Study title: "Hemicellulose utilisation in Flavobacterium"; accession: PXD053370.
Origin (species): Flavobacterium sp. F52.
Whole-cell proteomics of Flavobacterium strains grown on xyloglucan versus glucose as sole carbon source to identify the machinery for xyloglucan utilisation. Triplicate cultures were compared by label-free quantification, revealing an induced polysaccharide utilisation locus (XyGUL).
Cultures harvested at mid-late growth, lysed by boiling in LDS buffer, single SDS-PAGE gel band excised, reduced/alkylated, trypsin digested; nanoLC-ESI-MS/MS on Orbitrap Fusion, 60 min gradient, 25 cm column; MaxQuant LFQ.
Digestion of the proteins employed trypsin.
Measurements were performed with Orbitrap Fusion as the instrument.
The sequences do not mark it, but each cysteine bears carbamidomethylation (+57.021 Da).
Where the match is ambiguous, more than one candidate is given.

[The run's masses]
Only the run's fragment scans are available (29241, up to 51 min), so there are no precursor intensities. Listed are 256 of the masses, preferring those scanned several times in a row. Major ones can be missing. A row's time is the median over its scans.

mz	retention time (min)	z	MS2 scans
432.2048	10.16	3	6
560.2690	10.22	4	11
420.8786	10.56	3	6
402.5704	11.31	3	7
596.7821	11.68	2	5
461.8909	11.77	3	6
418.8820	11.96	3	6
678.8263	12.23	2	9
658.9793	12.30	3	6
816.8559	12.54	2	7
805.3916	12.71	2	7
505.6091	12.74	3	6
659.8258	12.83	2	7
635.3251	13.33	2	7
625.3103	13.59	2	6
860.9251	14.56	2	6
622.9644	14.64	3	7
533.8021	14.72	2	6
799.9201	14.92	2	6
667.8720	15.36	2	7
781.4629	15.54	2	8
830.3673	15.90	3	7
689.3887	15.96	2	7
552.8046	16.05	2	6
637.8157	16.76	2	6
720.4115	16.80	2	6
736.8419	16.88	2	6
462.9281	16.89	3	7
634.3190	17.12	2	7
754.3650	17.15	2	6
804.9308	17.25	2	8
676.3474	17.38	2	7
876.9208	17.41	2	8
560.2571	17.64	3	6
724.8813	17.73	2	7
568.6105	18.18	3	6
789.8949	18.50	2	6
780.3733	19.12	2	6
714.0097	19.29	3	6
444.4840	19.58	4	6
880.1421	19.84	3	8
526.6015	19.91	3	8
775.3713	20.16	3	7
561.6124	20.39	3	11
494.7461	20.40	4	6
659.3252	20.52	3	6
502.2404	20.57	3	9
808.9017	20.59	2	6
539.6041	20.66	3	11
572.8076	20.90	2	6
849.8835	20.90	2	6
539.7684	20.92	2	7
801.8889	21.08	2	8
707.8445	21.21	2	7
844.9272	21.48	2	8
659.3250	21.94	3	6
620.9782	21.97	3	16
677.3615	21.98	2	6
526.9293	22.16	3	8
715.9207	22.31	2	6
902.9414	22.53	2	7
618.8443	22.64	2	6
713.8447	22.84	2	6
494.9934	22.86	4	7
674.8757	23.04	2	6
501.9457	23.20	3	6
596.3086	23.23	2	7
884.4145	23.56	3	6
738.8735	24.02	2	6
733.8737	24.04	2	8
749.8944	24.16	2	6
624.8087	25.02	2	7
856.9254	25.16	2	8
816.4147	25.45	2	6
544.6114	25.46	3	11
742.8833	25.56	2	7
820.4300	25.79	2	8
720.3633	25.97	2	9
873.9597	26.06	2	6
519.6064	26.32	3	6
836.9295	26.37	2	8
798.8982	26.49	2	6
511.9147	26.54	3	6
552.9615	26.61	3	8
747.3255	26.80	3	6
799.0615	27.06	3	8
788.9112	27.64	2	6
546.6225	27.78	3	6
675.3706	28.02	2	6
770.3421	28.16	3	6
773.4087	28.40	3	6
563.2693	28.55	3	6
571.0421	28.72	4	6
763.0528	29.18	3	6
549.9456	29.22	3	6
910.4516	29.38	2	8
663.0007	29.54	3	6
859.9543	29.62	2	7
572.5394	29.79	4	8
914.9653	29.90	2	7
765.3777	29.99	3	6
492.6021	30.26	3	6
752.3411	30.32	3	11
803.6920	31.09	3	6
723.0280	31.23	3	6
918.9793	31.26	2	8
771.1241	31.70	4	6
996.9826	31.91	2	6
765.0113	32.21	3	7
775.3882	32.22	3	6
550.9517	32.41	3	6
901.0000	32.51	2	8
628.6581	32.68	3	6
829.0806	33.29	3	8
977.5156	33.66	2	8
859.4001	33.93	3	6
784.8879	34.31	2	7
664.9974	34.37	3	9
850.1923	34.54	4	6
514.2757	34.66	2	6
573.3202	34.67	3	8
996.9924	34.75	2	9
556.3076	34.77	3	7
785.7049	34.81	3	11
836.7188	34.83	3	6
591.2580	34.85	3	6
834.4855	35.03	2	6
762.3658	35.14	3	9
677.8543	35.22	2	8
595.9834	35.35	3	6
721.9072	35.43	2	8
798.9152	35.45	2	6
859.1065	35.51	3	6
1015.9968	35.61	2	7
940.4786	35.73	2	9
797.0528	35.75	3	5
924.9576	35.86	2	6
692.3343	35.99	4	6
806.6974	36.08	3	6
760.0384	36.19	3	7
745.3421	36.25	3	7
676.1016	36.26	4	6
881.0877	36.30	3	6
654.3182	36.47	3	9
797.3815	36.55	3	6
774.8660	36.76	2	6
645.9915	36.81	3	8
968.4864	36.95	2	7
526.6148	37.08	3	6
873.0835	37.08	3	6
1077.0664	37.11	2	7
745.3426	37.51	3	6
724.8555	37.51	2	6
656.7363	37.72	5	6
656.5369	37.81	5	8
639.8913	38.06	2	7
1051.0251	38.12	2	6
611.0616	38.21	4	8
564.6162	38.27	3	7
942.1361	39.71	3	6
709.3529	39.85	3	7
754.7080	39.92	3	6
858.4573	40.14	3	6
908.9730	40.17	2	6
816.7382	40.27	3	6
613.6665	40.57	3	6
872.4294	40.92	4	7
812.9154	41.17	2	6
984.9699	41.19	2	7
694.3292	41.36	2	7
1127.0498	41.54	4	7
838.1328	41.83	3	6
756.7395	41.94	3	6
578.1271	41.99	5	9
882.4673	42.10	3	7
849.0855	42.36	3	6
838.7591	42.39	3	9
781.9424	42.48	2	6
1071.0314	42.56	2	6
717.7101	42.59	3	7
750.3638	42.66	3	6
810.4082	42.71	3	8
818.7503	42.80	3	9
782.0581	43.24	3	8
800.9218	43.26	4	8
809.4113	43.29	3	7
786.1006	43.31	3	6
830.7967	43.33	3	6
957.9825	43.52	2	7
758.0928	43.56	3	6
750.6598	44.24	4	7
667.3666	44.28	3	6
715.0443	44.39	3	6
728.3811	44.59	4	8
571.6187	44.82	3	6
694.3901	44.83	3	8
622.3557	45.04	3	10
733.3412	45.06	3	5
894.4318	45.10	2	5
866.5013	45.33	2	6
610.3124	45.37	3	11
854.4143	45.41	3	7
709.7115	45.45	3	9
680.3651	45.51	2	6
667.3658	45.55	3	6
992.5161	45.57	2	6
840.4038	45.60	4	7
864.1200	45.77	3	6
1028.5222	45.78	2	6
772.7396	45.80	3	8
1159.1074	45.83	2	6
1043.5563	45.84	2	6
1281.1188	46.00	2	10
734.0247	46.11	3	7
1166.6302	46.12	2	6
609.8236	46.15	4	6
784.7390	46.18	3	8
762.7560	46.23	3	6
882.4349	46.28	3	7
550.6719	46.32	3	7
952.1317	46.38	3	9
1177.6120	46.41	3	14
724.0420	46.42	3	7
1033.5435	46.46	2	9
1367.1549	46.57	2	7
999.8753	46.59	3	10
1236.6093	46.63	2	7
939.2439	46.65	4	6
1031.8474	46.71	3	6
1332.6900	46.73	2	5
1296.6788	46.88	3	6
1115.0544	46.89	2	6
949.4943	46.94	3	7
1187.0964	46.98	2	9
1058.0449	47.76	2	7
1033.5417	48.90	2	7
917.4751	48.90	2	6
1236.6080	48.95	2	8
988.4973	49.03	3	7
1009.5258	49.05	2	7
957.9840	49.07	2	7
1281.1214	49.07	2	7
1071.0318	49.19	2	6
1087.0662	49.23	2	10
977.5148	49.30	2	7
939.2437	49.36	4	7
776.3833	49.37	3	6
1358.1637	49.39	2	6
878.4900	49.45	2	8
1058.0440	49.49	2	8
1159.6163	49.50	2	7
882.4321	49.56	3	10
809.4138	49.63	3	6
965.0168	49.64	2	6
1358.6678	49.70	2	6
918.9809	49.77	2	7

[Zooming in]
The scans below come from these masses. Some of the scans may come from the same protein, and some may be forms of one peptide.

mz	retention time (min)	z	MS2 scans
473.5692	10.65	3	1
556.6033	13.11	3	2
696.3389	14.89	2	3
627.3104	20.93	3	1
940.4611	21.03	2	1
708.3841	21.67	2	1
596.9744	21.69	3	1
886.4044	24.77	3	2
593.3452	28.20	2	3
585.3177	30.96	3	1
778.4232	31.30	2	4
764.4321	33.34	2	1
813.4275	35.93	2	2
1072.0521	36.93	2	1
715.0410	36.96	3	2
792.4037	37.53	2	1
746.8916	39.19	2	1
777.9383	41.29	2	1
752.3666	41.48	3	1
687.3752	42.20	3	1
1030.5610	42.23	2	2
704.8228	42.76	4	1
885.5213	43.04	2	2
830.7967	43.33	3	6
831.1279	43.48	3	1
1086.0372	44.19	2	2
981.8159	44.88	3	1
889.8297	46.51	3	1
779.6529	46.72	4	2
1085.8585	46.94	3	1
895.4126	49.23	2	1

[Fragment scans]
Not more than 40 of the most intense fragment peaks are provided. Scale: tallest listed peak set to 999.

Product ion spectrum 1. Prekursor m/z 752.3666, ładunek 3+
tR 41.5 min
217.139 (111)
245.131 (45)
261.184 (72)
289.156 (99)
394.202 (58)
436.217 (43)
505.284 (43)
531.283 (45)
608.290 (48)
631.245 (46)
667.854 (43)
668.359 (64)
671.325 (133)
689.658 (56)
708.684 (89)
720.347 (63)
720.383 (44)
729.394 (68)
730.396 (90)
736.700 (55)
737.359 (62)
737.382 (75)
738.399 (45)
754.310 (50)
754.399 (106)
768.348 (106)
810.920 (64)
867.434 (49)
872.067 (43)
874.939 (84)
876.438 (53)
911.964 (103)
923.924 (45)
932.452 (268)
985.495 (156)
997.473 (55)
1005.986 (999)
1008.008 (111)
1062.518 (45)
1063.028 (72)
Peak annotations: [(667.854, "y(11)^2+"), (874.939, "y(15)^2+"), (932.452, "y(16)^2+ +D"), (1005.986, "y(17)^2+ +F"), (1062.518, "y(18)^2+ +I"), (708.684, "y(18)^3+"), (245.131, "b(2) +MI"), (997.473, "y(17)-17^2+"), (217.139, "a(2)"), (668.359, "y(11)^2+ iso1"), (1063.028, "y(18)^2+ iso1")]
Possible identities:
#1 MIFDEDGISLKDWQSTLEK - 90%

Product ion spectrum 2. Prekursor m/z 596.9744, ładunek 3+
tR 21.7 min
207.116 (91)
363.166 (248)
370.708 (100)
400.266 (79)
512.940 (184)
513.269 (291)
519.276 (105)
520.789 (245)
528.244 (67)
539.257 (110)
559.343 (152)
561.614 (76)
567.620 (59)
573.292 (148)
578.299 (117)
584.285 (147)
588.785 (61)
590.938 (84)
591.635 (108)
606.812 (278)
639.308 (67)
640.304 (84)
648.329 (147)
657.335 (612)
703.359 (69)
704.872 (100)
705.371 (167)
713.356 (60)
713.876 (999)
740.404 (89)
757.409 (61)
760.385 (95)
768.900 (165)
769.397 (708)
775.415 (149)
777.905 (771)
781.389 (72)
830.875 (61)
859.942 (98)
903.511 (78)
Peak annotations: [(559.343, "y(5)"), (775.415, "y(7) +TD"), (903.511, "y(8) +K"), (520.789, "y(9)^2+ +H"), (578.299, "y(10)^2+ +D"), (606.812, "y(11)^2+ +G"), (657.335, "y(12)^2+ +T"), (713.876, "y(13)^2+ +L"), (777.905, "y(14)^2+ +Q"), (573.292, "y(15)^3+ +Y"), (363.166, "b(3) +AYQ"), (757.409, "y(7)-18"), (648.329, "y(12)-18^2+"), (704.872, "y(13)-18^2+"), (768.900, "y(14)-18^2+"), (769.397, "y(14)-17^2+"), (705.371, "y(13)-18^2+ iso1")]
Possible identities:
#1 AYQLTGDHKTDLDAIK - 99%

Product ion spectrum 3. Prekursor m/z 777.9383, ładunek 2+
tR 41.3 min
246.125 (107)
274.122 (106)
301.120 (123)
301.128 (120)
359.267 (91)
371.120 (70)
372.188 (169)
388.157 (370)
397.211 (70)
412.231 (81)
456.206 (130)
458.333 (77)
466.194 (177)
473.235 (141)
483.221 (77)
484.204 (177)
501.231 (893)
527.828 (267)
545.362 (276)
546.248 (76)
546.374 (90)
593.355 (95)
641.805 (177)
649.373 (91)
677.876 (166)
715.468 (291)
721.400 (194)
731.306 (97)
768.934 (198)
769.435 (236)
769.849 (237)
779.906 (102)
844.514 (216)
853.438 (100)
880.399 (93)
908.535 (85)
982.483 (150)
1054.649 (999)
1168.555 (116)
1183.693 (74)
Peak annotations: [(359.267, "y(3) +VLK"), (458.333, "y(4) +V"), (545.362, "y(5) +S"), (715.468, "y(7) +GI"), (844.514, "y(8) +E"), (1054.649, "y(10) +PL"), (527.828, "y(10)^2+"), (1183.693, "y(11) +E"), (649.373, "y(12)^2+ +N"), (677.876, "y(13)^2+ +G"), (721.400, "y(14)^2+ +S"), (372.188, "b(4)"), (501.231, "b(5) +E"), (483.221, "b(5)-18"), (484.204, "b(5)-17"), (880.399, "b(9)-17"), (473.235, "a(5)"), (768.934, "precursor-18^2+"), (769.435, "precursor-17^2+"), (397.211, "PLEG internal")]
Possible identities:
#1 LSGNEPLEGISVVLK - 99%

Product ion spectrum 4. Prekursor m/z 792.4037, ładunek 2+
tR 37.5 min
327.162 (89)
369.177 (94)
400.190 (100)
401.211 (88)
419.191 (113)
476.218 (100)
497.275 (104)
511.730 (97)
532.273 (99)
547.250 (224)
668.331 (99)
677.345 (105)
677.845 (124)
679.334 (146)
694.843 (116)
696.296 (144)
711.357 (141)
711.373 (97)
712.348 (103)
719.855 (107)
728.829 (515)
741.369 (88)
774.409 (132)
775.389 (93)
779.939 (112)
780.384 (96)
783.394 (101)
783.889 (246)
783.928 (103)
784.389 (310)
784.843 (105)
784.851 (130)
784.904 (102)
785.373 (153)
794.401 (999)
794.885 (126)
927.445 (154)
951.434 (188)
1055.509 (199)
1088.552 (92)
Peak annotations: [(419.191, "y(3) +EDR"), (532.273, "y(4) +I"), (679.334, "y(5) +F"), (780.384, "y(6) +T"), (927.445, "y(7) +F"), (1055.509, "y(8) +Q"), (677.345, "y(11)^2+ +IGK"), (401.211, "b(4)"), (783.394, "precursor-18^2+"), (783.889, "precursor-17^2+"), (677.845, "y(11)^2+ iso1"), (784.389, "precursor-17^2+ iso1")]
Possible identities:
#1 TEIGKQFTFIEDR - 99%

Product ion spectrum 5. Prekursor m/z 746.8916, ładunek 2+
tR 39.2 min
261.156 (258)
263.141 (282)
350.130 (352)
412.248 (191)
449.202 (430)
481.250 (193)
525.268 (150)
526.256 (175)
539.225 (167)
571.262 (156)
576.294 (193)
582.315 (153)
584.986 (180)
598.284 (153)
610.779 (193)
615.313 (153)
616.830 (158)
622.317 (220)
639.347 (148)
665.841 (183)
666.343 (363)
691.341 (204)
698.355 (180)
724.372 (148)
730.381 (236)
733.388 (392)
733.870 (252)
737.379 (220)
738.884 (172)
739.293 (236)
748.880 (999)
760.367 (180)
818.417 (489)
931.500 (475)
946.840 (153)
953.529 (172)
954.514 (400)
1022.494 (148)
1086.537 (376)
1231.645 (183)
Peak annotations: [(261.156, "y(2) +NK"), (818.417, "y(7)"), (931.500, "y(8) +I"), (263.141, "b(2) +VY"), (449.202, "b(4) +AD")]
Possible identities:
#1 VYADIINAMQLNK - 90%

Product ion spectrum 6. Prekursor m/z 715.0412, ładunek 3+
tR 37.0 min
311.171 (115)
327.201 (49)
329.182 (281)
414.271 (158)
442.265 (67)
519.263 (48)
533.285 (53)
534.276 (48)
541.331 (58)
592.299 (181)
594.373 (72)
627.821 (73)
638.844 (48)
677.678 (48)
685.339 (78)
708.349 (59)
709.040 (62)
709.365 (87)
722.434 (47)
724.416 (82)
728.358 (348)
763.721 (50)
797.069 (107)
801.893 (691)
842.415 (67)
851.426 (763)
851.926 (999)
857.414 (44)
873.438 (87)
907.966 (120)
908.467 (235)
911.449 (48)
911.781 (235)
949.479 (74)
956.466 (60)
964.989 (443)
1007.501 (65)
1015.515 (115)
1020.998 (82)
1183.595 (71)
Peak annotations: [(1183.595, "y(10)"), (592.299, "y(10)^2+"), (627.821, "y(11)^2+ +A"), (728.358, "y(13)^2+ +SN"), (801.893, "y(14)^2+ +F"), (851.426, "y(15)^2+ +V"), (907.966, "y(16)^2+ +I"), (964.989, "y(17)^2+ +N"), (1015.515, "y(18)^2+ +T"), (329.182, "b(3) +LTN"), (442.265, "b(4) +I"), (541.331, "b(5) +V"), (842.415, "y(15)-18^2+"), (311.171, "b(3)-18"), (414.271, "a(4)"), (709.040, "precursor-18^3+"), (709.365, "precursor-17^3+"), (327.201, "NIV internal"), (851.926, "y(15)^2+ iso1"), (908.467, "y(16)^2+ iso1")]
Possible identities:
#1 LTNIVFSNAPSDKEYFLGK - 90%

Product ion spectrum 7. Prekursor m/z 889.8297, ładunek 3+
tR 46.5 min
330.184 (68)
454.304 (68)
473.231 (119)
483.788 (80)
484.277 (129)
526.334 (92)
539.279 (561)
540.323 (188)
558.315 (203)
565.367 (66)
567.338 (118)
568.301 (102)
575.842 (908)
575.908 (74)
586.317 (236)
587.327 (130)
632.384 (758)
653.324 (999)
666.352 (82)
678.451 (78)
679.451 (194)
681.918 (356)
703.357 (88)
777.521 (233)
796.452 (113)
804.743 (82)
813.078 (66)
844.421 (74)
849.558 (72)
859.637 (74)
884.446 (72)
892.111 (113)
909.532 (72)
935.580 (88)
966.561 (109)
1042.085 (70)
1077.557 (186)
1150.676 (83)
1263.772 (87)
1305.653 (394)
Peak annotations: [(1077.557, "y(10)"), (539.279, "y(10)^2+"), (1305.653, "y(12) +PM"), (653.324, "y(12)^2+"), (473.231, "b(5)"), (586.317, "b(6) +L"), (796.452, "b(8) +PL"), (909.532, "b(9) +I"), (966.561, "b(10) +G"), (1150.676, "b(12) +LA"), (1263.772, "b(13) +I"), (558.315, "y(5)-17"), (568.301, "b(6)-18"), (666.352, "b(7)-17"), (565.367, "PLIGLA internal")]
Possible identities:
#1 LSQSGLPLIGLAIVPMPGANYLDISK - 90%

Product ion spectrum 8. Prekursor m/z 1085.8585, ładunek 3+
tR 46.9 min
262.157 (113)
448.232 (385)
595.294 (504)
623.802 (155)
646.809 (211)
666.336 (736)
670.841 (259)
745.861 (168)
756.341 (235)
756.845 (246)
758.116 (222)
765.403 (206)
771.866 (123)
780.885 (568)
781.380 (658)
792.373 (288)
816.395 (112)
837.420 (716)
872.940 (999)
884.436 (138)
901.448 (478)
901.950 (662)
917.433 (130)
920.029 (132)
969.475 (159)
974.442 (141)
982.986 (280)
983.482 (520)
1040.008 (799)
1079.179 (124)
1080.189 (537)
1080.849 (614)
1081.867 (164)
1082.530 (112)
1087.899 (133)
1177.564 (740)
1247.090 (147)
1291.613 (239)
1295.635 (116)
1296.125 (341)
Peak annotations: [(448.232, "y(3) +WSR"), (595.294, "y(4) +F"), (666.336, "y(5) +A"), (765.403, "y(6) +V"), (1177.564, "y(10)"), (1291.613, "y(11) +N"), (756.341, "y(13)^2+ +GY"), (974.442, "b(9)"), (780.885, "b(15)^2+"), (837.420, "b(16)^2+ +I"), (872.940, "b(17)^2+ +A"), (901.448, "b(18)^2+ +G"), (982.986, "b(19)^2+ +Y"), (1040.008, "b(20)^2+ +N"), (1295.635, "b(25)^2+"), (670.841, "b(13)-18^2+"), (771.866, "b(15)-18^2+"), (1080.189, "precursor-17^3+"), (756.845, "y(13)^2+ iso1"), (781.380, "b(15)^2+ iso1"), (901.950, "b(18)^2+ iso1"), (983.482, "b(19)^2+ iso1")]
Possible identities:
#1 SNESEADKIGLTLMAIAGYNPEDAVAFWSR - 90%

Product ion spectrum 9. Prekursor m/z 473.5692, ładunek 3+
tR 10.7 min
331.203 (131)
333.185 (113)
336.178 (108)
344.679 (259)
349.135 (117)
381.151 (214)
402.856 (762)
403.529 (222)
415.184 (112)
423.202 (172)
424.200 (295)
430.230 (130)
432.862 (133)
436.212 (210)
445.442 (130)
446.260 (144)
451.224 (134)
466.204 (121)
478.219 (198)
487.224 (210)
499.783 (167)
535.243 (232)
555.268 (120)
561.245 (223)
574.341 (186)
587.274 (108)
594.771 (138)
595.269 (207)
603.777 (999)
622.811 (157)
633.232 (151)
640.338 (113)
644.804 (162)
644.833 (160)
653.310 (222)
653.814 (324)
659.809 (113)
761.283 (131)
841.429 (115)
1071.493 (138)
Peak annotations: [(446.260, "y(4)"), (535.243, "y(9)^2+"), (603.777, "y(10)^2+ +H"), (402.856, "y(10)^3+"), (653.310, "y(11)^2+ +V"), (423.202, "b(7)^2+"), (487.224, "b(8)^2+ +Q"), (594.771, "y(10)-18^2+"), (595.269, "y(10)-17^2+"), (644.804, "y(11)-17^2+"), (478.219, "b(8)-18^2+"), (381.151, "NHE internal"), (466.204, "VHDN internal"), (653.814, "y(11)^2+ iso1")]
Possible identities:
#1 LVHDNHEQIEGK - 90%

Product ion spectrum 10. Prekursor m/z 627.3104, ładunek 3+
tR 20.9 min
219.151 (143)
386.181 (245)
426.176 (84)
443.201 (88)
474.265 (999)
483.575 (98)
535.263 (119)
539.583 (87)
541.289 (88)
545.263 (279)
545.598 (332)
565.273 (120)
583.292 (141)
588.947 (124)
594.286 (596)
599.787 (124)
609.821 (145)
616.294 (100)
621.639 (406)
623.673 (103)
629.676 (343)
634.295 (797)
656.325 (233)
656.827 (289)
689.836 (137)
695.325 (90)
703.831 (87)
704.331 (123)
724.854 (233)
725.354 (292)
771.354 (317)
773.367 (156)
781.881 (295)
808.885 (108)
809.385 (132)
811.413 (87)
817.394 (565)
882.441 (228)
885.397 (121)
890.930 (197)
Peak annotations: [(474.265, "y(4)"), (634.295, "y(5) +C"), (771.354, "y(6) +H"), (386.181, "y(6)^2+"), (885.397, "y(7) +N"), (443.201, "y(7)^2+"), (535.263, "y(9)^2+ +AL"), (599.787, "y(10)^2+ +E"), (656.325, "y(11)^2+ +L"), (724.854, "y(12)^2+ +H"), (781.881, "y(13)^2+ +N"), (817.394, "y(14)^2+ +A"), (545.263, "y(14)^3+"), (890.930, "y(15)^2+ +F"), (594.286, "y(15)^3+"), (811.413, "b(7)"), (882.441, "b(8) +A"), (703.831, "b(12)^2+"), (773.367, "y(13)-17^2+"), (808.885, "y(14)-17^2+"), (695.325, "b(12)-17^2+"), (219.151, "a(2)"), (621.639, "precursor-17^3+"), (545.598, "y(14)^3+ iso1"), (656.827, "y(11)^2+ iso1"), (704.331, "b(12)^2+ iso1"), (725.354, "y(12)^2+ iso1"), (809.385, "y(14)-17^2+ iso1")]
Possible identities:
#1 VFANHLEALNHCPTTR - 99%

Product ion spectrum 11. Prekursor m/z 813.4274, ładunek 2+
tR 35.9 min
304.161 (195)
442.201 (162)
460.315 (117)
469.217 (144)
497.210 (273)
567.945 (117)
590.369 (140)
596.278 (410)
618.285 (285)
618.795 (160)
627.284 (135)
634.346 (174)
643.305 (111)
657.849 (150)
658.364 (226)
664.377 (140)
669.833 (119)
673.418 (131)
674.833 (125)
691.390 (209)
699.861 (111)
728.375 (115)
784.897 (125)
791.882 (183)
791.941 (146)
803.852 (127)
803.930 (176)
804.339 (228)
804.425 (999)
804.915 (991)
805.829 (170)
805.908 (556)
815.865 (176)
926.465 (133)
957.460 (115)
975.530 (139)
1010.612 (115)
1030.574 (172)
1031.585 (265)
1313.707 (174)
Peak annotations: [(460.315, "y(4)"), (1030.574, "y(9)"), (497.210, "b(5)"), (596.278, "b(6) +V"), (627.284, "b(12)^2+"), (618.285, "b(12)-18^2+"), (674.833, "b(13)-18^2+"), (469.217, "a(5)"), (804.425, "precursor-18^2+"), (804.915, "precursor-17^2+")]
Possible identities:
#1 GTSNHVAEQLESLIK - 90%

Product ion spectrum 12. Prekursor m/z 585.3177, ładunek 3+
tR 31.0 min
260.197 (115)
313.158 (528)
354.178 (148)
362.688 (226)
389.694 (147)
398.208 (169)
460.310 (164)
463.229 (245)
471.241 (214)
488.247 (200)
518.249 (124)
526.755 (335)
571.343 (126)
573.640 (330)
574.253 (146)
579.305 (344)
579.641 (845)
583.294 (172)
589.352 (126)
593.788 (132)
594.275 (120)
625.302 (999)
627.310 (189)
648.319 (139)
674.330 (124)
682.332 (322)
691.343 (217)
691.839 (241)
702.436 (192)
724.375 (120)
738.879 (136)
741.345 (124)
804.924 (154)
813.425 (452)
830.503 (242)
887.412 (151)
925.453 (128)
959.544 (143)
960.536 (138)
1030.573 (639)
Compared with scan 11, the neutral mass is about 128.09 Da heavier. Shared peaks include scan 11's y(4) and y(9). Moved by the same mass, divided by the ion's charge: that scan's b(5) to 625.302 (b(6) here), b(6) to 724.375 (b(7) here), b(12)^2+ to 691.343 (b(13)^2+ here).
Peak annotations: [(260.197, "y(2) +IK"), (460.310, "y(4) +SL"), (589.352, "y(5) +E"), (702.436, "y(6) +L"), (830.503, "y(7) +Q"), (959.544, "y(8) +E"), (1030.573, "y(9) +A"), (813.425, "y(15)^2+"), (488.247, "b(5)"), (625.302, "b(6) +H"), (313.158, "b(6)^2+"), (724.375, "b(7) +V"), (362.688, "b(7)^2+"), (398.208, "b(8)^2+ +A"), (526.755, "b(10)^2+ +EQ"), (583.294, "b(11)^2+ +L"), (691.343, "b(13)^2+ +ES"), (571.343, "y(5)-18"), (804.924, "y(15)-17^2+"), (354.178, "b(7)-17^2+"), (389.694, "b(8)-17^2+"), (518.249, "b(10)-17^2+"), (682.332, "b(13)-18^2+"), (738.879, "b(14)-18^2+"), (579.305, "precursor-18^3+"), (579.641, "precursor-17^3+"), (691.839, "b(13)^2+ iso1")]
Possible identities:
#1 KGTSNHVAEQLESLIK - 99%

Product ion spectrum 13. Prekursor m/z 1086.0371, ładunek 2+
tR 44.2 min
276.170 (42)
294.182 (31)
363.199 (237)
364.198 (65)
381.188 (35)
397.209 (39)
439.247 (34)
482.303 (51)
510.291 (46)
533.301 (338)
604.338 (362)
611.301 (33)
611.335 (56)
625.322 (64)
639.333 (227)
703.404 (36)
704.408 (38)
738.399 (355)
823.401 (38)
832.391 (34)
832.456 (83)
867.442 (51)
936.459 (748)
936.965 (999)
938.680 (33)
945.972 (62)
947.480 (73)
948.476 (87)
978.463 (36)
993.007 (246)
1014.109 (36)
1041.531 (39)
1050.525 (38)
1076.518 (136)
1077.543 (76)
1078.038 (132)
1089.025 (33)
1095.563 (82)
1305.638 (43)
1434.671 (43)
Peak annotations: [(276.170, "y(2) +TR"), (363.199, "y(3) +S"), (533.301, "y(5) +GL"), (604.338, "y(6) +A"), (703.404, "y(7) +V"), (832.456, "y(8) +E"), (947.480, "y(9) +D"), (1076.518, "y(10) +E"), (936.459, "y(17)^2+"), (993.007, "y(18)^2+ +L"), (397.209, "b(4)"), (510.291, "b(5) +L"), (639.333, "b(6) +E"), (738.399, "b(7) +V"), (867.442, "b(8) +E"), (1095.563, "b(10) +DL"), (611.335, "a(6)"), (1077.543, "precursor-17^2+"), (936.965, "y(17)^2+ iso1"), (948.476, "y(9) iso1"), (1078.038, "precursor-17^2+ iso1")]
Possible identities:
#1 GELPLEVEDLEDEVAGLSTR - 99%

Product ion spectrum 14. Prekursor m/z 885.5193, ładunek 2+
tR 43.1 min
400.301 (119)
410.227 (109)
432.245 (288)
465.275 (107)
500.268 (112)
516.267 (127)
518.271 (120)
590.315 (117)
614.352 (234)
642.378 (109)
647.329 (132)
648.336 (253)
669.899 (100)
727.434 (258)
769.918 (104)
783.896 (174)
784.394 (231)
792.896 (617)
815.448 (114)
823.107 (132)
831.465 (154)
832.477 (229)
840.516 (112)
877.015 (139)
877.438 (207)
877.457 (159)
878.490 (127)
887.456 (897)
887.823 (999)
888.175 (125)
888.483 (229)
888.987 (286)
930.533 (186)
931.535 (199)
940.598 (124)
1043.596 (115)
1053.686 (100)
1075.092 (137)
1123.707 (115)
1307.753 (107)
Peak annotations: [(432.245, "y(4)"), (590.315, "y(6) +SA"), (647.329, "y(7) +G"), (831.465, "y(9) +LA"), (930.533, "y(10) +V"), (1043.596, "y(11) +I"), (614.352, "b(6)"), (727.434, "b(7) +L"), (840.516, "b(8) +I"), (1123.707, "b(11) +VLA"), (669.899, "b(14)^2+ +GSA"), (877.015, "precursor-17^2+"), (931.535, "y(10) iso1")]
Possible identities:
#1 KVSLADLIVLAGSAGVEK - 90%

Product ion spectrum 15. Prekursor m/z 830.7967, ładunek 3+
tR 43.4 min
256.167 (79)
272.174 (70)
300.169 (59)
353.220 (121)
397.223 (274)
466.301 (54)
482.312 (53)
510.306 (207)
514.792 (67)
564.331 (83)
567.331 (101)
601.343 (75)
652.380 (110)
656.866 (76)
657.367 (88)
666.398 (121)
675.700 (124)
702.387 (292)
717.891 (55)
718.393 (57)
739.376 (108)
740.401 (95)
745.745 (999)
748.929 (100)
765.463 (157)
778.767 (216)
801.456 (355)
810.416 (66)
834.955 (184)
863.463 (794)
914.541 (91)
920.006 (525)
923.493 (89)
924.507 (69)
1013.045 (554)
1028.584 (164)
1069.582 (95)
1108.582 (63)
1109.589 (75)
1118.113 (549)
Peak annotations: [(272.174, "y(2) +PR"), (601.343, "y(5) +NSK"), (702.387, "y(6) +T"), (801.456, "y(7) +V"), (914.541, "y(8) +I"), (1028.584, "y(9) +N"), (514.792, "y(9)^2+"), (564.331, "y(10)^2+ +V"), (656.866, "y(13)^2+ +GGA"), (748.929, "y(15)^2+ +AL"), (834.955, "y(17)^2+ +GD"), (863.463, "y(18)^2+ +G"), (920.006, "y(19)^2+ +L"), (1013.045, "y(20)^2+ +W"), (1069.582, "y(21)^2+ +I"), (1118.113, "y(22)^2+ +P"), (745.745, "y(22)^3+"), (778.767, "y(23)^3+ +V"), (256.167, "b(3) +GVV"), (353.220, "b(4) +P"), (466.301, "b(5) +I"), (652.380, "b(6) +W"), (765.463, "b(7) +L"), (1109.589, "y(22)-17^2+"), (300.169, "IW internal"), (397.223, "PIW internal"), (510.306, "PIWL internal"), (567.331, "PIWLG internal"), (657.367, "y(13)^2+ iso1")]
Possible identities:
#1 GVVPIWLGGDALGGAVNIVTNSKPR - 99%

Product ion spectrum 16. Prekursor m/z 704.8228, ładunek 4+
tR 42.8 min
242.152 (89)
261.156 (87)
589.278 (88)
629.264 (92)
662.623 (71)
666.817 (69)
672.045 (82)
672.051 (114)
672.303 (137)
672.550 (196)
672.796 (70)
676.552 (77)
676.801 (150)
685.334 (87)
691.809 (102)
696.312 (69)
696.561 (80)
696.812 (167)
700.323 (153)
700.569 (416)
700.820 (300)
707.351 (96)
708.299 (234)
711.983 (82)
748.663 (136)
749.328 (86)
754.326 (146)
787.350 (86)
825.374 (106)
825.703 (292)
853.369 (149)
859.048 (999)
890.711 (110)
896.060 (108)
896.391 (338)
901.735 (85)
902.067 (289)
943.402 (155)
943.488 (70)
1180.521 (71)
Peak annotations: [(261.156, "y(2) +NK"), (708.299, "y(6)"), (943.402, "y(16)^2+"), (629.264, "y(16)^3+"), (754.326, "y(19)^3+ +EFV"), (1180.521, "y(20)^2+ +V"), (787.350, "y(20)^3+"), (825.374, "y(21)^3+ +N"), (859.048, "y(22)^3+ +T"), (901.735, "y(23)^3+ +Q"), (676.552, "y(23)^4+"), (242.152, "b(2) +IQ"), (700.323, "precursor-18^4+"), (700.569, "precursor-17^4+"), (676.801, "y(23)^4+ iso1"), (700.820, "precursor-17^4+ iso1"), (825.703, "y(21)^3+ iso1")]
Possible identities:
#1 IQTNVEFVHDGMQLMDHLMNSDNK - 90%

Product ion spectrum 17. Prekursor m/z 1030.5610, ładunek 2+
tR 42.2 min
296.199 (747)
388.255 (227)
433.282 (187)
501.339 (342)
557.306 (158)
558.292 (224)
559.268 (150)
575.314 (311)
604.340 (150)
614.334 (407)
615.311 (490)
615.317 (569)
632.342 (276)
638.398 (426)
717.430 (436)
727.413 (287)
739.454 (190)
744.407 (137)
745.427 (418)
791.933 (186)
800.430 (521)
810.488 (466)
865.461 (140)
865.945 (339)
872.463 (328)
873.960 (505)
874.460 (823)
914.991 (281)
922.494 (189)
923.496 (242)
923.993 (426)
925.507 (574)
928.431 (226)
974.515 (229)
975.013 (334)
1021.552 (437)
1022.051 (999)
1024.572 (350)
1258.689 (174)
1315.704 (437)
Peak annotations: [(388.255, "y(4)"), (501.339, "y(5) +I"), (638.398, "y(6) +H"), (739.454, "y(7) +T"), (810.488, "y(8) +A"), (925.507, "y(9) +D"), (1024.572, "y(10) +V"), (1258.689, "y(12) +SF"), (1315.704, "y(13) +G"), (800.430, "y(16)^2+ +NGL"), (873.960, "y(17)^2+ +F"), (923.496, "y(18)^2+ +V"), (575.314, "b(5)"), (632.342, "b(6) +G"), (745.427, "b(7) +L"), (872.463, "b(17)^2+"), (865.461, "y(17)-17^2+"), (914.991, "y(18)-17^2+"), (296.199, "b(3)-18"), (557.306, "b(5)-18"), (558.292, "b(5)-17"), (614.334, "b(6)-18"), (615.311, "b(6)-17"), (727.413, "b(7)-18"), (717.430, "a(7)"), (1021.552, "precursor-18^2+"), (1022.051, "precursor-17^2+"), (874.460, "y(17)^2+ iso1"), (923.993, "y(18)^2+ iso1")]
Possible identities:
#1 ITVFNGLGSFVDATHIAVAK - 99%

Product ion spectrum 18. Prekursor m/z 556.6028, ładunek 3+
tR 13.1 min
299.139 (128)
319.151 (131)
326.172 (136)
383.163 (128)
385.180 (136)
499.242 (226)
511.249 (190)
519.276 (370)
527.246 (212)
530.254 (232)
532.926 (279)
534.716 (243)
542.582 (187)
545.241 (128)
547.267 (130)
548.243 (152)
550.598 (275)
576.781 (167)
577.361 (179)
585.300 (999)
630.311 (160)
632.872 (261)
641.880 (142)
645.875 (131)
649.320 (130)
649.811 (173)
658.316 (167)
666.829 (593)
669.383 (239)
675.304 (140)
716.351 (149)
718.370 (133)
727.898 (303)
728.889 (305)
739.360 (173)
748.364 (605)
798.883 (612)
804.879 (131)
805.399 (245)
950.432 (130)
Peak annotations: [(519.276, "y(4)"), (718.370, "y(6) +AQ"), (805.399, "y(7) +S"), (585.300, "y(11)^2+"), (666.829, "y(12)^2+ +Y"), (748.364, "y(13)^2+ +Y"), (499.242, "y(13)^3+"), (798.883, "y(14)^2+ +T"), (532.926, "y(14)^3+"), (950.432, "b(9)"), (630.311, "y(5)-17"), (576.781, "y(11)-17^2+"), (658.316, "y(12)-17^2+"), (739.360, "y(13)-18^2+"), (550.598, "precursor-18^3+")]
Possible identities:
#1 ATYYHGGLSAQEKDK - 99%

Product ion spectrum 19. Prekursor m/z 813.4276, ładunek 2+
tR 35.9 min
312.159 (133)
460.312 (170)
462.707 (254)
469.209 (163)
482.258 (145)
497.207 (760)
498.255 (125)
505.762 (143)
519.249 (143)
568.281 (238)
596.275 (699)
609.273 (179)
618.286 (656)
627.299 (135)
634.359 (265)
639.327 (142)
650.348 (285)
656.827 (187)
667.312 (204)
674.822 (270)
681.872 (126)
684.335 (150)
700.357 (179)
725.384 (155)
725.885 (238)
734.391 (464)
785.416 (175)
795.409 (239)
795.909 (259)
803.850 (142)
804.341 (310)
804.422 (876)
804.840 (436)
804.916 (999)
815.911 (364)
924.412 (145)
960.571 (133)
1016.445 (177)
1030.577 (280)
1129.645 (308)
The same precursor as scan 11 and at about the same time. Recurring here: scan 11's b(5), b(6), b(12)^2+, y(4) and y(9).
Peak annotations: [(460.312, "y(4)"), (1030.577, "y(9)"), (1129.645, "y(10) +V"), (734.391, "y(13)^2+ +SNH"), (497.207, "b(5)"), (596.275, "b(6) +V"), (667.312, "b(7) +A"), (924.412, "b(9) +EQ"), (462.707, "b(9)^2+"), (519.249, "b(10)^2+ +L"), (627.299, "b(12)^2+ +ES"), (681.872, "y(12)-18^2+"), (725.384, "y(13)-18^2+"), (725.885, "y(13)-17^2+"), (618.286, "b(12)-18^2+"), (674.822, "b(13)-18^2+"), (469.209, "a(5)"), (568.281, "a(6)"), (804.422, "precursor-18^2+"), (804.916, "precursor-17^2+")]
Possible identities:
#1 GTSNHVAEQLESLIK - 99%

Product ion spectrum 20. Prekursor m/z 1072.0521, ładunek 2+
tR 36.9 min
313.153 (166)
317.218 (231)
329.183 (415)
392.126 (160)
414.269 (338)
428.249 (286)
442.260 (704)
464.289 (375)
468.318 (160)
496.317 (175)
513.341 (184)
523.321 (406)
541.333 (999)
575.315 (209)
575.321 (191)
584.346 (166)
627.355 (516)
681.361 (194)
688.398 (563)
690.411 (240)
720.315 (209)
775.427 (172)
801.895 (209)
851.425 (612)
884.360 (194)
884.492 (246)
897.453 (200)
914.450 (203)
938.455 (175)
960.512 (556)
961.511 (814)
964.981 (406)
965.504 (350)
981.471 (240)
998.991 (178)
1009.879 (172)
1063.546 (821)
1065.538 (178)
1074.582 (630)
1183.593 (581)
The same neutral mass as scan 6, at another charge and at about the same time. Shared peaks include scan 6's b(3), b(4), b(5), y(10), y(14)^2+, y(15)^2+ and y(17)^2+.
Peak annotations: [(317.218, "y(3) +LGK"), (464.289, "y(4) +F"), (627.355, "y(5) +Y"), (884.492, "y(7) +KE"), (1183.593, "y(10) +PSD"), (801.895, "y(14)^2+"), (851.425, "y(15)^2+ +V"), (964.981, "y(17)^2+ +NI"), (329.183, "b(3) +LTN"), (442.260, "b(4) +I"), (541.333, "b(5) +V"), (688.398, "b(6) +F"), (775.427, "b(7) +S"), (960.512, "b(9) +NA"), (998.991, "b(18)^2+"), (523.321, "b(5)-18"), (414.269, "a(4)"), (513.341, "a(5)"), (1063.546, "precursor-17^2+"), (428.249, "TNIV internal"), (720.315, "PSDKEY internal")]
Possible identities:
#1 LTNIVFSNAPSDKEYFLGK - 99%

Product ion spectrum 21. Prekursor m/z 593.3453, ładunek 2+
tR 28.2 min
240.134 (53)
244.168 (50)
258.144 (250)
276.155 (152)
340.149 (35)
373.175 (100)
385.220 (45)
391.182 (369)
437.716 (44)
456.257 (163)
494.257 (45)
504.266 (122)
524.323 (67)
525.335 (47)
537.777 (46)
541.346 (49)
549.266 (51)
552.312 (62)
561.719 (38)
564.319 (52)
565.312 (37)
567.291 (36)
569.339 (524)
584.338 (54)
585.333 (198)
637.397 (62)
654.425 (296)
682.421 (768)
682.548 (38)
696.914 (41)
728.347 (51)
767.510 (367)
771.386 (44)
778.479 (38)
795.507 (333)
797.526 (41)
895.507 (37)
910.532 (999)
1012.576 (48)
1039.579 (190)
Peak annotations: [(276.155, "y(2) +EK"), (391.182, "y(3) +D"), (504.266, "y(4) +I"), (385.220, "b(3) +RDL"), (456.257, "b(4) +A"), (569.339, "b(5) +L"), (682.421, "b(6) +L"), (795.507, "b(7) +I"), (910.532, "b(8) +D"), (1039.579, "b(9) +E"), (258.144, "y(2)-18"), (373.175, "y(3)-18"), (552.312, "b(5)-17"), (778.479, "b(7)-17"), (541.346, "a(5)"), (654.425, "a(6)"), (767.510, "a(7)"), (584.338, "precursor-18^2+")]
Possible identities:
#1 RDLALLIDEK - 99%

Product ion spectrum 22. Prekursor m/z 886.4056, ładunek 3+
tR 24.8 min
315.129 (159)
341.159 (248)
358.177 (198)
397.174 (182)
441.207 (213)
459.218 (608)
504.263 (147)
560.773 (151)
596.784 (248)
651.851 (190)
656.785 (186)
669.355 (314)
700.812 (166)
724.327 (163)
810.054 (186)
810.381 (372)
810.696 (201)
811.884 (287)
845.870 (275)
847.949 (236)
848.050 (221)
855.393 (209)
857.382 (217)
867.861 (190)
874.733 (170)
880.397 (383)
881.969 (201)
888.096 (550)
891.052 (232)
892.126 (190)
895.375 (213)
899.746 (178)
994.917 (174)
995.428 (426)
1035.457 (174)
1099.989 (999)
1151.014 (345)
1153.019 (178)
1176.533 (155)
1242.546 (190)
Peak annotations: [(656.785, "y(11)^2+"), (994.917, "y(17)^2+"), (1099.989, "y(19)^2+ +PL"), (358.177, "b(3) +NDK"), (459.218, "b(4) +T"), (669.355, "b(6) +PL"), (441.207, "b(4)-18"), (845.870, "b(15)-18^2+"), (880.397, "precursor-18^3+")]
Possible identities:
#1 NDKTPLPSFEESEYADNTDSNKR - 60%

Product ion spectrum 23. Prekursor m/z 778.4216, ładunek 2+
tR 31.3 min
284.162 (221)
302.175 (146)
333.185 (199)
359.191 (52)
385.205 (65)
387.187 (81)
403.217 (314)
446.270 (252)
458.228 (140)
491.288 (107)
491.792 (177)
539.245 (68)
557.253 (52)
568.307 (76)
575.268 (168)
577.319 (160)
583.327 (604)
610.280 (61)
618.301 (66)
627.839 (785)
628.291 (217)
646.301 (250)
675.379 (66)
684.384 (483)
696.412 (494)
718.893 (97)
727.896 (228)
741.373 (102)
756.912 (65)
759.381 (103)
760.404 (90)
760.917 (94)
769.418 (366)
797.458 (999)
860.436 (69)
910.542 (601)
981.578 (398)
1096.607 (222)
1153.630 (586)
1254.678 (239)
Peak annotations: [(333.185, "y(3) +ASR"), (446.270, "y(4) +L"), (583.327, "y(5) +H"), (696.412, "y(6) +L"), (797.458, "y(7) +T"), (910.542, "y(8) +L"), (981.578, "y(9) +A"), (491.288, "y(9)^2+"), (1096.607, "y(10) +D"), (1153.630, "y(11) +G"), (577.319, "y(11)^2+"), (1254.678, "y(12) +T"), (627.839, "y(12)^2+"), (684.384, "y(13)^2+ +L"), (727.896, "y(14)^2+ +S"), (403.217, "b(4)"), (575.268, "b(6) +GD"), (646.301, "b(7) +A"), (759.381, "b(8) +L"), (860.436, "b(9) +T"), (568.307, "y(11)-18^2+"), (675.379, "y(13)-18^2+"), (718.893, "y(14)-18^2+"), (284.162, "b(3)-18"), (385.205, "b(4)-18"), (557.253, "b(6)-18"), (628.291, "b(7)-18"), (741.373, "b(8)-18"), (769.418, "precursor-18^2+"), (359.191, "SLTG internal"), (387.187, "LTGD internal")]
Possible identities:
#1 TSLTGDALTLHLASR - 99%

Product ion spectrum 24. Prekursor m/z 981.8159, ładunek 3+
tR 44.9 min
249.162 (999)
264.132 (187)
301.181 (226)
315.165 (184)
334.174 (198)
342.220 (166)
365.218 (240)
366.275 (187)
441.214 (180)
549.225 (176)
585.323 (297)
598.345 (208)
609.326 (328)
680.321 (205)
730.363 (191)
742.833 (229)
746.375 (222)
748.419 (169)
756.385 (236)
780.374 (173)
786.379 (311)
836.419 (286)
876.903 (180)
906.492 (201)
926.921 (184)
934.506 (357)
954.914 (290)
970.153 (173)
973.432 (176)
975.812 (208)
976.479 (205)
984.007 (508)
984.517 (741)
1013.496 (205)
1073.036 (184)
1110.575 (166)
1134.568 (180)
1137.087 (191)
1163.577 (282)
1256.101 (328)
Peak annotations: [(1013.496, "y(16)^2+"), (1134.568, "y(18)^2+ +IE"), (1256.101, "y(21)^2+ +GEG"), (334.174, "b(3) +YIG"), (249.162, "a(2)"), (975.812, "precursor-18^3+")]
Possible identities:
#1 YIGVGEGIEDLQVFNKYEFVDSFFK - 60%

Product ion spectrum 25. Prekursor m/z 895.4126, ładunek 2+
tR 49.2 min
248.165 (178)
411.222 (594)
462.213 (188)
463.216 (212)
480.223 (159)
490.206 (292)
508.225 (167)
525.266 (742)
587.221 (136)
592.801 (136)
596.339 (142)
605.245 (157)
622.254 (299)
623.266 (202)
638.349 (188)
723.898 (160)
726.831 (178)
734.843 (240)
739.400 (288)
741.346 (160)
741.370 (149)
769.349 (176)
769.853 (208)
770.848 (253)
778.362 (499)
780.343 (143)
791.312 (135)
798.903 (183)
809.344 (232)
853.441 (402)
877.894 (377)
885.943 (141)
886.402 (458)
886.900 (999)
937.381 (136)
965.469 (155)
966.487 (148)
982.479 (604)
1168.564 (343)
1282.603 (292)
Peak annotations: [(411.222, "y(3) +YTK"), (525.266, "y(4) +N"), (638.349, "y(5) +L"), (739.400, "y(6) +T"), (853.441, "y(7) +N"), (982.479, "y(8) +E"), (1168.564, "y(9) +W"), (1282.603, "y(10) +N"), (734.843, "y(11)^2+ +W"), (778.362, "y(12)^2+ +S"), (508.225, "b(4)"), (622.254, "b(5) +N"), (937.381, "b(7) +WE"), (965.469, "y(8)-17"), (769.349, "y(12)-18^2+"), (769.853, "y(12)-17^2+"), (490.206, "b(4)-18"), (791.312, "b(6)-17"), (480.223, "a(4)"), (886.402, "precursor-18^2+"), (886.900, "precursor-17^2+")]
Possible identities:
#1 SFSWNWENTLNYTK - 99%

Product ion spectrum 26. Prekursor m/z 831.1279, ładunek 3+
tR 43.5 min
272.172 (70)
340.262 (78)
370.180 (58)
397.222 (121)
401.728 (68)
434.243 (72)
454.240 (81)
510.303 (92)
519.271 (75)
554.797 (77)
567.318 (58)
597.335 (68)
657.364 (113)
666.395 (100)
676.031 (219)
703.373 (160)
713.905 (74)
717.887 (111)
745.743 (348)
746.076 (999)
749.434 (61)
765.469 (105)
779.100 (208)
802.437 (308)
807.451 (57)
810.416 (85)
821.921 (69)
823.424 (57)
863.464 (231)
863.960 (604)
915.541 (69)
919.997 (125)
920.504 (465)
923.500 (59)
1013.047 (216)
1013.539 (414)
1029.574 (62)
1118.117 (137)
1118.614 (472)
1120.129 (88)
Compared with scan 15, the neutral mass is about 0.99 Da heavier. Shared peaks include that scan's b(7) and y(2). Shifted by that mass, divided by the ion's charge: scan 15's y(6) to 703.373, y(7) to 802.437, y(8) to 915.541, y(9) to 1029.574, y(13)^2+ to 657.364.
Peak annotations: [(272.172, "y(2) +PR"), (703.373, "y(6)"), (802.437, "y(7) +V"), (401.728, "y(7)^2+"), (915.541, "y(8) +I"), (1029.574, "y(9) +N"), (657.364, "y(13)^2+"), (713.905, "y(14)^2+ +L"), (749.434, "y(15)^2+ +A"), (863.960, "y(18)^2+ +GGD"), (920.504, "y(19)^2+ +L"), (1013.539, "y(20)^2+ +W"), (1118.614, "y(22)^2+ +PI"), (746.076, "y(22)^3+"), (779.100, "y(23)^3+ +V"), (765.469, "b(7)"), (397.222, "PIW internal")]
Possible identities:
#1 GVVPIWLGGDALGGAVNIVTN[+0.9840]SKPR - 95%

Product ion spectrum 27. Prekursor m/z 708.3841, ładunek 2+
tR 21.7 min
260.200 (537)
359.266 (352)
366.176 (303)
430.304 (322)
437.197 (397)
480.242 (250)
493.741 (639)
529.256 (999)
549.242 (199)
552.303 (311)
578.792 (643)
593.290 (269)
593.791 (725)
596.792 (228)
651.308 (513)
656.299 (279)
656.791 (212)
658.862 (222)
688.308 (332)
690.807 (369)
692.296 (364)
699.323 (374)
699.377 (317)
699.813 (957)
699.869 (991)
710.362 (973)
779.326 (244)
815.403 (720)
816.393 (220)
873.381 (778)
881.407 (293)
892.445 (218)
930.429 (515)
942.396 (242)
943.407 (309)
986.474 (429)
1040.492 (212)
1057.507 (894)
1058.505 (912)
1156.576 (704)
Peak annotations: [(260.200, "y(2) +IK"), (359.266, "y(3) +V"), (430.304, "y(4) +A"), (688.308, "b(5)"), (873.381, "b(7) +QG"), (437.197, "b(7)^2+"), (986.474, "b(8) +L"), (493.741, "b(8)^2+"), (1057.507, "b(9) +A"), (529.256, "b(9)^2+"), (1156.576, "b(10) +V"), (578.792, "b(10)^2+"), (1040.492, "b(9)-17"), (699.377, "precursor-18^2+"), (699.869, "precursor-17^2+"), (1058.505, "b(9) iso1")]
Possible identities:
#1 RIECEQGLAVIK - 90%

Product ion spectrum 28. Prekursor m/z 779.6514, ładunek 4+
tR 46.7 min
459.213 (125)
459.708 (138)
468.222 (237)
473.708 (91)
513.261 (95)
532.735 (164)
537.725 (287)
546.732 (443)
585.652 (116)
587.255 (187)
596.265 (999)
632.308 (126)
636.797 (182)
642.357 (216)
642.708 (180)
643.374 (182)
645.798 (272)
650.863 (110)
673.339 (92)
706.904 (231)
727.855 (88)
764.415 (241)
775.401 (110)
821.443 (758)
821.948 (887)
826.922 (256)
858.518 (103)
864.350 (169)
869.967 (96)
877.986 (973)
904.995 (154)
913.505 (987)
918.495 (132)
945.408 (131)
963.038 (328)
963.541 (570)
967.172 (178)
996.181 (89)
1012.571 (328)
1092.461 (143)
Peak annotations: none
Possible identities: not identified

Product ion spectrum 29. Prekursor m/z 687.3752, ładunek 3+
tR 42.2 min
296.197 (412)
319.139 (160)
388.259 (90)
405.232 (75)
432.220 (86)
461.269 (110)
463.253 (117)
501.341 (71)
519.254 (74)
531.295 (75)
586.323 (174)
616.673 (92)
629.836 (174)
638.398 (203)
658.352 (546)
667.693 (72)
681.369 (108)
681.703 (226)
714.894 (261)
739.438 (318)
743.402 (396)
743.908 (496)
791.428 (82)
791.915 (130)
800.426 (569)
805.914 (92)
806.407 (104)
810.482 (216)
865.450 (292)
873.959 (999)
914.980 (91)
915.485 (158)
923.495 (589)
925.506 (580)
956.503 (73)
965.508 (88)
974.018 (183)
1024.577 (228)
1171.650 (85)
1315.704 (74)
Same neutral mass as scan 17, at another charge and at about the same time. Shared peaks include scan 17's y(7), y(8), y(9), y(10), y(13), y(16)^2+, y(17)^2+ and y(18)^2+.
Peak annotations: [(388.259, "y(4)"), (501.341, "y(5) +I"), (638.398, "y(6) +H"), (739.438, "y(7) +T"), (810.482, "y(8) +A"), (925.506, "y(9) +D"), (463.253, "y(9)^2+"), (1024.577, "y(10) +V"), (1171.650, "y(11) +F"), (586.323, "y(11)^2+"), (629.836, "y(12)^2+ +S"), (1315.704, "y(13) +G"), (658.352, "y(13)^2+"), (714.894, "y(14)^2+ +L"), (743.402, "y(15)^2+ +G"), (800.426, "y(16)^2+ +N"), (873.959, "y(17)^2+ +F"), (923.495, "y(18)^2+ +V"), (974.018, "y(19)^2+ +T"), (461.269, "b(4)"), (791.428, "y(16)-18^2+"), (791.915, "y(16)-17^2+"), (865.450, "y(17)-17^2+"), (914.980, "y(18)-17^2+"), (965.508, "y(19)-17^2+"), (296.197, "b(3)-18"), (681.369, "precursor-18^3+"), (681.703, "precursor-17^3+"), (319.139, "FNG internal"), (432.220, "FNGL internal"), (743.908, "y(15)^2+ iso1"), (915.485, "y(18)-17^2+ iso1")]
Possible identities:
#1 ITVFNGLGSFVDATHIAVAK - 99%

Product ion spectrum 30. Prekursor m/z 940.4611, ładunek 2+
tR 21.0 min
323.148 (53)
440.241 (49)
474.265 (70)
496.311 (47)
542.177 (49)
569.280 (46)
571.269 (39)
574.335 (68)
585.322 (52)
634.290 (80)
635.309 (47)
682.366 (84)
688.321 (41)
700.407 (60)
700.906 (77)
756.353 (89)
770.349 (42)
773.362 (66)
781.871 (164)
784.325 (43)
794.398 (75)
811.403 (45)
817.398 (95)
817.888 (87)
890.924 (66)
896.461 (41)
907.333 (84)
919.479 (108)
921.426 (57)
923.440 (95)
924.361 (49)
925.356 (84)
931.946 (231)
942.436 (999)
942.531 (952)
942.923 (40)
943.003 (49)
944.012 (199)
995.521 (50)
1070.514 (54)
The same neutral mass as scan 10, in a different charge state and at about the same time. Shared peaks include that scan's b(7), y(4), y(5), y(13)^2+, y(14)^2+ and y(15)^2+.
Peak annotations: [(474.265, "y(4)"), (634.290, "y(5) +C"), (781.871, "y(13)^2+"), (817.398, "y(14)^2+ +A"), (890.924, "y(15)^2+ +F"), (569.280, "b(5)"), (682.366, "b(6) +L"), (811.403, "b(7) +E"), (995.521, "b(9) +AL"), (773.362, "y(13)-17^2+"), (931.946, "precursor-17^2+")]
Possible identities:
#1 VFANHLEALNHCPTTR - 99%

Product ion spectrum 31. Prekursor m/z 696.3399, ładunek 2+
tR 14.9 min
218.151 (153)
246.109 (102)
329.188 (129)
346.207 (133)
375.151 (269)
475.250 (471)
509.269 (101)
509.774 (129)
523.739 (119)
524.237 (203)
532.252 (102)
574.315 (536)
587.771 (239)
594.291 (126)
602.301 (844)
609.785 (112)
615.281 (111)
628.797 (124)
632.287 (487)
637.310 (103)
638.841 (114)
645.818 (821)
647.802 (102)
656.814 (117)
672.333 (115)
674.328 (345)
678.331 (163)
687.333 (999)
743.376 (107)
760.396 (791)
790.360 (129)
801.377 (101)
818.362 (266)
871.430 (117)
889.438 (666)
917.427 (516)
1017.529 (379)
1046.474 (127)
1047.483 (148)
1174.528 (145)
Peak annotations: [(218.151, "y(2) +AK"), (346.207, "y(3) +Q"), (475.250, "y(4) +E"), (574.315, "y(5) +V"), (760.396, "y(6) +W"), (889.438, "y(7) +E"), (1017.529, "y(8) +K"), (509.269, "y(8)^2+"), (602.301, "y(10)^2+ +GE"), (645.818, "y(11)^2+ +S"), (246.109, "b(3) +TSG"), (375.151, "b(4) +E"), (632.287, "b(6) +KE"), (818.362, "b(7) +W"), (917.427, "b(8) +V"), (1046.474, "b(9) +E"), (523.739, "b(9)^2+"), (1174.528, "b(10) +Q"), (587.771, "b(10)^2+"), (743.376, "y(6)-17"), (871.430, "y(7)-18"), (637.310, "y(11)-17^2+"), (687.333, "precursor-18^2+"), (509.774, "y(8)^2+ iso1"), (1047.483, "b(9) iso1")]
Possible identities:
#1 TSGEKEWVEQAK - 99%

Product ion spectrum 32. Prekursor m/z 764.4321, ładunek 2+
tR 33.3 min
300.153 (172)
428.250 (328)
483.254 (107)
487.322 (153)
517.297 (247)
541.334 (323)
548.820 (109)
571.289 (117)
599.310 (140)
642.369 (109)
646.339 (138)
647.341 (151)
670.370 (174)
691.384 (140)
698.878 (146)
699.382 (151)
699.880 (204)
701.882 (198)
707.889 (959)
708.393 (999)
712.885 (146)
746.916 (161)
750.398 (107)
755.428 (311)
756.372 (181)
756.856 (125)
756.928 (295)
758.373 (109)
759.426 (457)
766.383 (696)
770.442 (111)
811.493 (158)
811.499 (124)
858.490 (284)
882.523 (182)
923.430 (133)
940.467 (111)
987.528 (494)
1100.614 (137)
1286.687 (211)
Peak annotations: [(517.297, "y(4)"), (646.339, "y(5) +E"), (759.426, "y(6) +I"), (858.490, "y(7) +V"), (987.528, "y(8) +E"), (1100.614, "y(9) +L"), (1286.687, "y(11) +GE"), (707.889, "y(12)^2+ +K"), (428.250, "b(4)"), (541.334, "b(5) +L"), (670.370, "b(6) +E"), (882.523, "b(8) +VI"), (691.384, "b(12)^2+"), (698.878, "y(12)-18^2+"), (699.382, "y(12)-17^2+"), (755.428, "precursor-18^2+"), (300.153, "GEL internal"), (699.880, "y(12)-17^2+ iso1"), (708.393, "y(12)^2+ iso1")]
Possible identities:
#1 LKGELEVIEEQIK - 99%

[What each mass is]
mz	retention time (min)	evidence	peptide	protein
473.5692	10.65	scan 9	LVHDNHEQIEGK	-
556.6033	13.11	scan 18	ATYYHGGLSAQEKDK	-
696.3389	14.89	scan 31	TSGEKEWVEQAK	-
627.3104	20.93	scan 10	VFANHLEALNHCPTTR	-
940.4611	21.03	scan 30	VFANHLEALNHCPTTR	-
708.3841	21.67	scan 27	RIECEQGLAVIK	-
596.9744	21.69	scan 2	AYQLTGDHKTDLDAIK	-
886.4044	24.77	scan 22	NDKTPLPSFEESEYADNTDSNKR (uncertain)	-
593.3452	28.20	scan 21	RDLALLIDEK	-
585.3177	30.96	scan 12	KGTSNHVAEQLESLIK	DUF4177 domain-containing protein (A0AAC9D3J4)
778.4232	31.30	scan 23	TSLTGDALTLHLASR	-
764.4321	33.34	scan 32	LKGELEVIEEQIK	Zn-ribbon protein (A0A444VSX8)
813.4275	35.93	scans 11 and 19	GTSNHVAEQLESLIK	DUF4177 domain-containing protein (A0AAC9D3J4)
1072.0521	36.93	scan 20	LTNIVFSNAPSDKEYFLGK	-
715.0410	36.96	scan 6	LTNIVFSNAPSDKEYFLGK	-
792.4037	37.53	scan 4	TEIGKQFTFIEDR	Fmu (Sun) domain-containing protein (A0A444W4W3)
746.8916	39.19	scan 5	VYADIINAMQLNK	Ribose-phosphate pyrophosphokinase (A0A444W0T2)
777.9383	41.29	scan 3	LSGNEPLEGISVVLK	-
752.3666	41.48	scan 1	MIFDEDGISLKDWQSTLEK	-
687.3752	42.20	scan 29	ITVFNGLGSFVDATHIAVAK	-
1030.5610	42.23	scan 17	ITVFNGLGSFVDATHIAVAK	-
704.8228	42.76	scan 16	IQTNVEFVHDGMQLMDHLMNSDNK	-
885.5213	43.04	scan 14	KVSLADLIVLAGSAGVEK	-
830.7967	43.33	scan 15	GVVPIWLGGDALGGAVNIVTNSKPR	-
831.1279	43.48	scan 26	GVVPIWLGGDALGGAVNIVTN[+0.9840]SKPR	-
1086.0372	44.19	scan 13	GELPLEVEDLEDEVAGLSTR	Zn-ribbon protein (A0A444VSX8)
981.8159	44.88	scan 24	YIGVGEGIEDLQVFNKYEFVDSFFK (uncertain)	ftsY, if the peptide is right
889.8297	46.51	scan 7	LSQSGLPLIGLAIVPMPGANYLDISK	-
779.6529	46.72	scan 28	unknown	-
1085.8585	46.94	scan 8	SNESEADKIGLTLMAIAGYNPEDAVAFWSR	-
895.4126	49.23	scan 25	SFSWNWENTLNYTK	-

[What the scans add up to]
- Scans 11, 12 and 19: 2 peptides of DUF4177 domain-containing protein (BB050_02722, A0AAC9D3J4, Flavobacterium anhuiense). These scans cover residues 16-31 of its 77 residues.
- Scans 13 and 32: 2 peptides of Zn-ribbon protein (NU08_4224, A0A444VSX8, Flavobacterium anhuiense). These scans cover residues 34-53 and 57-69 of its 259 residues.